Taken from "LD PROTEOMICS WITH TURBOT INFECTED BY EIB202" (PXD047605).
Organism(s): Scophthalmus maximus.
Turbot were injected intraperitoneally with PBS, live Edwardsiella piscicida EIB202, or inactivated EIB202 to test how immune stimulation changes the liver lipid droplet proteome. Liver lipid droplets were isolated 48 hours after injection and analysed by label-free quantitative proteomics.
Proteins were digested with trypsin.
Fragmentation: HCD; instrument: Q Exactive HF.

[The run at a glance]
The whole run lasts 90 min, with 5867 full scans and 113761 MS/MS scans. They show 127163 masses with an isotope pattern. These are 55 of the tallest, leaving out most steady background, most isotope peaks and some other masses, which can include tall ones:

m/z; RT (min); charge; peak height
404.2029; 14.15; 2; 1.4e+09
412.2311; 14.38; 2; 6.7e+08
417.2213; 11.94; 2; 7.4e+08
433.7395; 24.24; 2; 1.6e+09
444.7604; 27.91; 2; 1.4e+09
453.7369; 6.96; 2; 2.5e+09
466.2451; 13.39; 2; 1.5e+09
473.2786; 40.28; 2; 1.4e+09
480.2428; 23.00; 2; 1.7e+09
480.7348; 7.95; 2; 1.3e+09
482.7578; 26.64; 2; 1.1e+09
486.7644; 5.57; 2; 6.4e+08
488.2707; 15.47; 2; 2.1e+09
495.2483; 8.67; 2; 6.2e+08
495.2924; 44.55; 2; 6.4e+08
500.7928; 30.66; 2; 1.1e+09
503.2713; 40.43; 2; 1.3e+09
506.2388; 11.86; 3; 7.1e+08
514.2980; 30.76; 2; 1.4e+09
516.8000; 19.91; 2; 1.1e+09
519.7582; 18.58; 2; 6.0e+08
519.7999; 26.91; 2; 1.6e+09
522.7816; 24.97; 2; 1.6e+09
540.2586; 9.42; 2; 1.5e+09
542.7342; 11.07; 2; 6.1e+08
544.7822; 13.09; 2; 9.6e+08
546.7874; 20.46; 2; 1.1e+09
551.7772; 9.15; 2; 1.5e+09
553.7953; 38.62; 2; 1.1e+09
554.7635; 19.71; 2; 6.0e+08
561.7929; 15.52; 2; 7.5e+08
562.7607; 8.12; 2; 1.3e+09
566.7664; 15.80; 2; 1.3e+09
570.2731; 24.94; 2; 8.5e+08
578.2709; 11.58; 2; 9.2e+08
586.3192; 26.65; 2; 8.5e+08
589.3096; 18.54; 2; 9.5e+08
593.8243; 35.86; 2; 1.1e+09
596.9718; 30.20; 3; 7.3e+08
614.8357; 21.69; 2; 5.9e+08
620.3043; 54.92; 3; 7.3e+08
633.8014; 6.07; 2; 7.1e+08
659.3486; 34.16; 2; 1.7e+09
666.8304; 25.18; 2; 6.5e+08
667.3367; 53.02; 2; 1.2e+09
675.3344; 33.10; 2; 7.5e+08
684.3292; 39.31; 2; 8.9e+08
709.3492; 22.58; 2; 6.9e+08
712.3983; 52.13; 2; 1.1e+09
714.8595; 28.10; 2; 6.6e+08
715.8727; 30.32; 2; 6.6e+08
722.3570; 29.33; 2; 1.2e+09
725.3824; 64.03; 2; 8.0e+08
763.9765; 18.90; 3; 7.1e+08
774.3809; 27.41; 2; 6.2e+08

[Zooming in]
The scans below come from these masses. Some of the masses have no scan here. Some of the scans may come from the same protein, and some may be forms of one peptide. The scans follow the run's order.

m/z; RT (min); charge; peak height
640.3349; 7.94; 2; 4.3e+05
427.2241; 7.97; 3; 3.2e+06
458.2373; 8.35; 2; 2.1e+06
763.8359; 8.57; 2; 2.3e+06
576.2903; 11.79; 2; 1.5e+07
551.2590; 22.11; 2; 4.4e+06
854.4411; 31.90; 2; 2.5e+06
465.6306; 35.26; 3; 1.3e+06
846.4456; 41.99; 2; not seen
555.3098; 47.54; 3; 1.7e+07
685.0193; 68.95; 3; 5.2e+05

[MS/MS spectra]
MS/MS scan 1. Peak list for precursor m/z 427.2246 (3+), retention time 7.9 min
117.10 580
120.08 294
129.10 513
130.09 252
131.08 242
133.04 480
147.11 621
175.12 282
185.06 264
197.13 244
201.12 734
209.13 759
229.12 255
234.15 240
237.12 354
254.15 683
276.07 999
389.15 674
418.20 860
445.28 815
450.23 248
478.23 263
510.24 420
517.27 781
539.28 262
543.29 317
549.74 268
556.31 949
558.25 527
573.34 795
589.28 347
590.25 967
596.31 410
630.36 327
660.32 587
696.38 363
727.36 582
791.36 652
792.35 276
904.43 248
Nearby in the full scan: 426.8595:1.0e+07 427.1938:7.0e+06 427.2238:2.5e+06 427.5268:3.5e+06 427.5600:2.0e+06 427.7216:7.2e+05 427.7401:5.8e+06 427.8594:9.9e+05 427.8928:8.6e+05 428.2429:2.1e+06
Proposed peptides:
1. KYTEQLVNER | fairly high
Protein: NADH dehydrogenase [ubiquinone] 1 alpha subcomplex subunit 5 (SMAX5B_005486, A0A2U9B276)
Fragment ions: 175.12 = y1+, 418.20 = y3+, 517.27 = y4+, 630.36 = y5+
Probable co-eluting peptide: VC(+57.02)DLMAHM(+15.99)ASK (3+), giving 147.11 = y1+, 234.15 = y2+, 589.28 = y5+, 660.32 = y6+, 791.36 = y7+, 904.43 = y8+

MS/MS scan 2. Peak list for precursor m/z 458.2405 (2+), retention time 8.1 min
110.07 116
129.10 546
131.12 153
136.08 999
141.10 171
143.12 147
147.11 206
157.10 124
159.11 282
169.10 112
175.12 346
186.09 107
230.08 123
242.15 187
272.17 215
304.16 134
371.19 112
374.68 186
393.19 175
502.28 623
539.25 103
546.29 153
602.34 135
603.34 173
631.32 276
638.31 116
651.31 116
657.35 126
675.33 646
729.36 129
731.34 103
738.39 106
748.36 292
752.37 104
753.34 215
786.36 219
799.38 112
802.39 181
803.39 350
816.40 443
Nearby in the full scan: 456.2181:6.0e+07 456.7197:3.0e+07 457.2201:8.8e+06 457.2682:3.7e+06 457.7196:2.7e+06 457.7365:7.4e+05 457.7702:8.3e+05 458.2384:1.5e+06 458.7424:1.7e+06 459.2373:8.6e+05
Proposed peptides:
1. VGQEPVMR | fairly high
Protein: Single-stranded DNA binding protein 1 (ssbp1, A0A8D2ZYH0)
Fragment ions: 129.10 = a2+, 157.10 = b2+, 175.12 = y1+, 371.19 = y6-H2O++, 502.28 = y4+, 631.32 = y5+, 799.38 = y7-NH3+, 816.40 = y7+

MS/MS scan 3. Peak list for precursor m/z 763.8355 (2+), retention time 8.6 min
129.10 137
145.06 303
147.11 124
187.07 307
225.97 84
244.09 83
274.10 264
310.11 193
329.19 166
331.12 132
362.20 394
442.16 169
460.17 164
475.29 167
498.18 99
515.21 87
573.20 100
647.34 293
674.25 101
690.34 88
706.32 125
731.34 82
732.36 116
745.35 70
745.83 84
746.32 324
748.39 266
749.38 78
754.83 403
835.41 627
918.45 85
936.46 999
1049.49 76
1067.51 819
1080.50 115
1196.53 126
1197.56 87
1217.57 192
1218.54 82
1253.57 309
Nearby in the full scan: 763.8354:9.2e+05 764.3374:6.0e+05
Proposed peptides:
1. SGEGEMTSTGDISQK | high
Protein: Single-stranded DNA binding protein 1 (ssbp1, A0A8D2ZYH0)
Fragment ions: 129.10 = y1-H2O+, 145.06 = b2+, 147.11 = y1+, 187.07 = internal GE, 244.09 = internal GEG, 274.10 = b3+, 331.12 = b4+, 362.20 = y3+, 442.16 = b5-H2O+, 460.17 = b5+, 475.29 = y4+, 573.20 = b6-H2O+, 647.34 = y6+, 674.25 = b7-H2O+, 748.39 = y7+, 754.83 = parent-H2O++, 835.41 = y8+, 918.45 = y9-H2O+, 936.46 = y9+, 1049.49 = y10-H2O+, 1067.51 = y10+, 1253.57 = y12+

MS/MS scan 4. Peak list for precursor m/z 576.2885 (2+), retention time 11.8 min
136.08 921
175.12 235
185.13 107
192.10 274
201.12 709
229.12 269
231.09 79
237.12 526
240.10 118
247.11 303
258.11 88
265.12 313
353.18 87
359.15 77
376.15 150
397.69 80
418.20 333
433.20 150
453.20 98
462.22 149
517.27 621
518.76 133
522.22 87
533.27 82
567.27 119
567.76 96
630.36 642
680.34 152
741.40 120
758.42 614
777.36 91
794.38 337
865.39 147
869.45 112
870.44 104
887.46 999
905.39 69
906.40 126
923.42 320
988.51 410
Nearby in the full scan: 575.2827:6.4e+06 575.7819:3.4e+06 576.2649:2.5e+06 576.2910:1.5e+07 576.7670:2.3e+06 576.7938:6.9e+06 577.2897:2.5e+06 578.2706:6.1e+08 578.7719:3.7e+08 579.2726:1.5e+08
Relative to scan 1, this peptide measures about 128.09 Da lighter. The peaks in common include scan 1's y1+, y4+ and y5+.
Proposed peptides:
1. YTEQLVNER | high
Protein: NADH dehydrogenase [ubiquinone] 1 alpha subcomplex subunit 5 (SMAX5B_005486, A0A2U9B276)
Fragment ions: 136.08 = Y immonium, 175.12 = y1+, 237.12 = a2+, 240.10 = internal EQ-H2O, 247.11 = b2-H2O+, 258.11 = internal EQ, 265.12 = b2+, 376.15 = b3-H2O+, 517.27 = y4+, 522.22 = b4+, 630.36 = y5+, 758.42 = y6+, 869.45 = y7-H2O+, 870.44 = y7-NH3+, 887.46 = y7+, 988.51 = y8+
Probable co-eluting peptide: DLENFDKDR (2+), giving 229.12 = b2+, 533.27 = y4+, 680.34 = y5+, 794.38 = y6+, 923.42 = y7+

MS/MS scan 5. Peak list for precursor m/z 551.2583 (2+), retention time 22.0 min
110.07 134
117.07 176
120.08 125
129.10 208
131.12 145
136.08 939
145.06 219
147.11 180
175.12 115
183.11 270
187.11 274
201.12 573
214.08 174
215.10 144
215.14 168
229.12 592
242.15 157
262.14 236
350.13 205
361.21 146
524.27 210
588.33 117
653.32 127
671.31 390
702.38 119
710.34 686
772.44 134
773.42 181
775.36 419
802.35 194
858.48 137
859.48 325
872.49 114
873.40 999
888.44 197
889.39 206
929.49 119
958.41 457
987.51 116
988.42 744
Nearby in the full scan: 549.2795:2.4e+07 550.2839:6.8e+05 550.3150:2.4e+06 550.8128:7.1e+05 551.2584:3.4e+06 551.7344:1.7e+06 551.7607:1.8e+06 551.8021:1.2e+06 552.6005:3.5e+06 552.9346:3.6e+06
Proposed peptides:
1. LDYGEYVDK | high
Protein: Single-stranded DNA binding protein 1 (ssbp1, A0A8D2ZYH0)
Fragment ions: 129.10 = y1-H2O+, 136.08 = Y immonium, 147.11 = y1+, 187.11 = internal VD-CO, 201.12 = a2+, 215.10 = internal VD, 229.12 = b2+, 262.14 = y2+, 350.13 = internal YGE, 361.21 = y3+, 524.27 = y4+, 653.32 = y5+, 710.34 = y6+, 873.40 = y7+, 988.42 = y8+
Probable co-eluting peptide: IDVAVEAAAGGK (2+), giving 702.38 = y8+, 773.42 = y9+, 872.49 = y10+, 987.51 = y11+

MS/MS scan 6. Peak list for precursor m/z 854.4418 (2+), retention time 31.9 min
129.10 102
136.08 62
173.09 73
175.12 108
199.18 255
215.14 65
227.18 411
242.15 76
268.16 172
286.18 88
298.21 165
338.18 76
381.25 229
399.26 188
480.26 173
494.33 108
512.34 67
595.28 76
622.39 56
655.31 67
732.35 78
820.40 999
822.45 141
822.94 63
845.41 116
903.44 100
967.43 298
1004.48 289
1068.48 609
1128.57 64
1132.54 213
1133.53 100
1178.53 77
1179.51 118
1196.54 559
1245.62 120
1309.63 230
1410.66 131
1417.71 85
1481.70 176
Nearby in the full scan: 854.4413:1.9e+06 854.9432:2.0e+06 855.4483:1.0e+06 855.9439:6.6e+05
Proposed peptides:
1. ILATLQTM(+15.99)PQDAAYR | high
Protein: NADH dehydrogenase [ubiquinone] 1 alpha subcomplex subunit 5 (SMAX5B_005486, A0A2U9B276)
Fragment ions: 136.08 = Y immonium, 173.09 = internal AT, 175.12 = y1+, 199.18 = a2+, 215.14 = internal TL, 227.18 = b2+, 242.15 = internal LQ, 268.16 = internal LAT-H2O, 286.18 = internal LAT, 298.21 = b3+, 338.18 = y2+, 381.25 = b4-H2O+, 399.26 = b4+, 480.26 = y4+, 494.33 = b5-H2O+, 512.34 = b5+, 595.28 = y5+, 622.39 = b6-H2O+, 655.31 = y11++, 732.35 = y13-H2O++, 820.40 = y7+, 967.43 = y8+, 1004.48 = y9-CH4SO+, 1068.48 = y9+, 1132.54 = y10-CH4SO+, 1178.53 = y10-H2O+, 1179.51 = y10-NH3+, 1196.54 = y10+, 1245.62 = y11-CH4SO+, 1309.63 = y11+, 1410.66 = y12+, 1417.71 = y13-CH4SO+, 1481.70 = y13+

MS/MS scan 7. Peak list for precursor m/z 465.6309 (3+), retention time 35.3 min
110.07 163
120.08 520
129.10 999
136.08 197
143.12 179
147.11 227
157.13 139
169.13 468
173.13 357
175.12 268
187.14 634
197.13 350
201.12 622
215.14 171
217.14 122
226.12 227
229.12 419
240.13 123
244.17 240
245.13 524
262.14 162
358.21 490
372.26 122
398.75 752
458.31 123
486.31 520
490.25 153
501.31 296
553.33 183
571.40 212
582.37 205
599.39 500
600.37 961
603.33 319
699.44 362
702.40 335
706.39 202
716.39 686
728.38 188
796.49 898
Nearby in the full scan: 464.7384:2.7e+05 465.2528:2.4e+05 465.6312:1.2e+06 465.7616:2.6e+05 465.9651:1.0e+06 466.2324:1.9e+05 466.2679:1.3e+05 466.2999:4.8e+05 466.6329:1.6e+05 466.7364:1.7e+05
Proposed peptides:
1. KLPFIPVVEKPK | high
Protein: Double-stranded RNA-binding protein Staufen homolog 2 (F2P81_019229, A0A6A4SBW3)
Fragment ions: 120.08 = F immonium, 129.10 = y1-H2O+, 147.11 = y1+, 244.17 = y2+, 358.21 = internal LPF, 372.26 = y3+, 398.75 = y7++, 458.31 = a4+, 486.31 = b4+, 501.31 = y4+, 553.33 = internal PVVEK, 571.40 = a5+, 582.37 = b5-NH3+, 599.39 = b5+, 600.37 = y5+, 699.44 = y6+, 796.49 = y7+

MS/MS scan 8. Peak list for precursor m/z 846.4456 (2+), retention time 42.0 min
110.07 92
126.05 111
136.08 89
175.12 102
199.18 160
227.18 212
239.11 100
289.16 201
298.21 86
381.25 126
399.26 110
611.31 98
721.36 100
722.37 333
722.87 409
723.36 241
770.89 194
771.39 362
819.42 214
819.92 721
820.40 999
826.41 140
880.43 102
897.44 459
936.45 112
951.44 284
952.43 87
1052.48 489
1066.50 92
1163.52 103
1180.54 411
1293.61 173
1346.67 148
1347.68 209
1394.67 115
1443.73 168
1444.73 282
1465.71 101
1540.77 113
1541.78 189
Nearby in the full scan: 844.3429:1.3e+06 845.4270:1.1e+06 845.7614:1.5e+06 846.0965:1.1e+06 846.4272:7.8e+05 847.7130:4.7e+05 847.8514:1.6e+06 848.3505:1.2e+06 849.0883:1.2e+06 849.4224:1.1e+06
Against scan 6, this peptide measures about 15.99 Da lighter. Recurring here: scan 6's b2+, b3+, b4+, y1+ and y7+. Shifted by that mass: scan 6's y8+ to 951.44, y9+ to 1052.48, y10+ to 1180.54, y11+ to 1293.61, y12+ to 1394.67.
Proposed peptides:
1. ILATLQTMPQDAAYR | high
Protein: NADH dehydrogenase [ubiquinone] 1 alpha subcomplex subunit 5 (SMAX5B_005486, A0A2U9B276)
Fragment ions: 136.08 = Y immonium, 175.12 = y1+, 199.18 = a2+, 227.18 = b2+, 298.21 = b3+, 381.25 = b4-H2O+, 399.26 = b4+, 820.40 = y7+, 951.44 = y8+, 1052.48 = y9+, 1163.52 = y10-NH3+, 1180.54 = y10+, 1293.61 = y11+, 1394.67 = y12+, 1465.71 = y13+
Probable co-eluting peptide: THSLTASQAPPPPALESQGLFDNR (3+), giving 239.11 = b2+, 289.16 = y2+, 611.31 = b6+, 721.36 = y6+, 826.41 = b8+, 897.44 = b9+, 936.45 = y8+, 1346.67 = y12+, 1540.77 = y14+

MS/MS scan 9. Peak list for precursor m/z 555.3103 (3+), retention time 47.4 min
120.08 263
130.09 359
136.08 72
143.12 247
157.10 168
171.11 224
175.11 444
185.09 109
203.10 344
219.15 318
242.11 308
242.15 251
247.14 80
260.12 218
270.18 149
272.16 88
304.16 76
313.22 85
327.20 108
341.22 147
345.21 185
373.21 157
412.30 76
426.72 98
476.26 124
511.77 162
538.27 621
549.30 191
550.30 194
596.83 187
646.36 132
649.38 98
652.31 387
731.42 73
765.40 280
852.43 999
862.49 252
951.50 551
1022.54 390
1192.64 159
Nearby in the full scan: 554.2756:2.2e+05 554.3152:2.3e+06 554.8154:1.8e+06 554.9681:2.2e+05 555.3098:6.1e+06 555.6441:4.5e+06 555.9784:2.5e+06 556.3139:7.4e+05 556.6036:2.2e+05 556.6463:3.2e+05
Proposed peptides:
1. TTGLVGLAVSLNPHER | high
Protein: NADH dehydrogenase [ubiquinone] 1 alpha subcomplex subunit 5 (SMAX5B_005486, A0A2U9B276)
Fragment ions: 143.12 = internal GL-CO, 157.10 = internal VG, 171.11 = internal GL, 175.11 = a2+, 185.09 = b2-H2O+, 203.10 = b2+, 242.11 = b3-H2O+, 242.15 = internal GLA, 260.12 = b3+, 270.18 = internal GLV, 272.16 = internal TGL, 304.16 = y2+, 327.20 = internal GLVG, 341.22 = internal VGLA, 345.21 = a4+, 373.21 = b4+, 426.72 = y7++, 476.26 = y8++, 511.77 = y9++, 538.27 = y4+, 549.30 = parent-H2O+++, 596.83 = y11++, 646.36 = y12++, 652.31 = y5+, 731.42 = y14++, 765.40 = y6+, 852.43 = y7+, 951.50 = y8+, 1022.54 = y9+, 1192.64 = y11+

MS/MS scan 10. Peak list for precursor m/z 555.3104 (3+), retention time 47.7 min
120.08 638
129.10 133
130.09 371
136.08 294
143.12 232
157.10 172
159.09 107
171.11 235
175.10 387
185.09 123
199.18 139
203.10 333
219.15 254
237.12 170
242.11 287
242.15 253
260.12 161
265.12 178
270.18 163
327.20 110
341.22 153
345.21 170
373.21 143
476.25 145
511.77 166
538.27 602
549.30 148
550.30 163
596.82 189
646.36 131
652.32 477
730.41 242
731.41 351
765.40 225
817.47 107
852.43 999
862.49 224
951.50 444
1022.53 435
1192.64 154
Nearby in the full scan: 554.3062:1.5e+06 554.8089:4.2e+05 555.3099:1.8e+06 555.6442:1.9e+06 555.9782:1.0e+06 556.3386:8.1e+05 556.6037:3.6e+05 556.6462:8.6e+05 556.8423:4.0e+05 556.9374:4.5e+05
Same precursor as scan 9 and at about the same time. Shared peaks include scan 9's y8+, y8++, y9+, y9++, y11+, y11++, y12++ and y14++.
Proposed peptides:
1. TTGLVGLAVSLNPHER | high
Protein: NADH dehydrogenase [ubiquinone] 1 alpha subcomplex subunit 5 (SMAX5B_005486, A0A2U9B276)
Fragment ions: 129.10 = internal VG-CO, 143.12 = internal GL-CO, 157.10 = internal VG, 171.11 = internal GL, 175.10 = a2+, 185.09 = b2-H2O+, 203.10 = b2+, 242.11 = b3-H2O+, 242.15 = internal GLA, 260.12 = b3+, 270.18 = internal GLV, 327.20 = internal GLVG, 341.22 = internal VGLA, 345.21 = a4+, 373.21 = b4+, 476.25 = y8++, 511.77 = y9++, 538.27 = y4+, 549.30 = parent-H2O+++, 596.82 = y11++, 646.36 = y12++, 652.32 = y5+, 731.41 = y14++, 765.40 = y6+, 852.43 = y7+, 951.50 = y8+, 1022.53 = y9+, 1192.64 = y11+

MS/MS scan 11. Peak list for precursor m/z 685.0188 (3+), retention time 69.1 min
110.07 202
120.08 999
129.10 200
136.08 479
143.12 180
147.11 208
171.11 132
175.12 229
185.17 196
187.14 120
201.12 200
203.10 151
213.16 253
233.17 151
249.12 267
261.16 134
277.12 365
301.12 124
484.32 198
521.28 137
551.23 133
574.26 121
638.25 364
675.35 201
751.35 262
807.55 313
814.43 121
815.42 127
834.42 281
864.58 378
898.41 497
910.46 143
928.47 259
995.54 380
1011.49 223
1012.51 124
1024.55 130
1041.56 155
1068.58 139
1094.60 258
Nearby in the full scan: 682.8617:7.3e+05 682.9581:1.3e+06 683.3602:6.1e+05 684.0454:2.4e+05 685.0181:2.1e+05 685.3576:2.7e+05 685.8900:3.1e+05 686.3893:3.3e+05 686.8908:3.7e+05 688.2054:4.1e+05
Proposed peptides:
1. QATTIIADNIIFLSDNM(+15.99)R via the M+1 peak | fairly high
Protein: Single-stranded DNA binding protein 1 (ssbp1, A0A8D2ZYH0)
Fragment ions: 120.08 = F immonium, 175.12 = y1+, 301.12 = internal ADN, 551.23 = y4+, 574.26 = y5-CH4SO+, 638.25 = y5+, 751.35 = y6+, 814.43 = b8+, 898.41 = y7+, 910.46 = b9-H2O+, 928.47 = b9+, 1011.49 = y8+, 1024.55 = b10-NH3+, 1041.56 = b10+

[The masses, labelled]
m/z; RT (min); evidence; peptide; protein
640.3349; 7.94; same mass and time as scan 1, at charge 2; KYTEQLVNER; NADH dehydrogenase [ubiquinone] 1 alpha subcomplex subunit 5 (A0A2U9B276)
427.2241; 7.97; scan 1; KYTEQLVNER; NADH dehydrogenase [ubiquinone] 1 alpha subcomplex subunit 5 (A0A2U9B276)
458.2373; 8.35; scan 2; VGQEPVMR; ssbp1
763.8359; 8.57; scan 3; SGEGEMTSTGDISQK; ssbp1
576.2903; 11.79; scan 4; YTEQLVNER; NADH dehydrogenase [ubiquinone] 1 alpha subcomplex subunit 5 (A0A2U9B276)
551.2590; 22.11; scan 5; LDYGEYVDK; ssbp1
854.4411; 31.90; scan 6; ILATLQTM(+15.99)PQDAAYR; NADH dehydrogenase [ubiquinone] 1 alpha subcomplex subunit 5 (A0A2U9B276)
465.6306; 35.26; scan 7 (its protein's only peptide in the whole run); KLPFIPVVEKPK; Double-stranded RNA-binding protein Staufen homolog 2 (A0A6A4SBW3) (rests on one peptide)
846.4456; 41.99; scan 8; ILATLQTMPQDAAYR; NADH dehydrogenase [ubiquinone] 1 alpha subcomplex subunit 5 (A0A2U9B276)
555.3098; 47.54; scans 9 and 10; TTGLVGLAVSLNPHER; NADH dehydrogenase [ubiquinone] 1 alpha subcomplex subunit 5 (A0A2U9B276)
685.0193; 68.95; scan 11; QATTIIADNIIFLSDNM(+15.99)R via the M+1 peak; ssbp1

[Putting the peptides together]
- Scans 1, 4, 6, 8, 9 and 10: 4 peptides of NADH dehydrogenase [ubiquinone] 1 alpha subcomplex subunit 5 (SMAX5B_005486, A0A2U9B276). These scans cover residues 68-83 and 91-115 of its 176 residues.
- Scans 2, 3, 5 and 11: 4 peptides of Single-stranded DNA binding protein 1 (ssbp1, A0A8D2ZYH0). These scans cover residues 168-175, 196-210, 243-251 and 257-274 of its 277 residues.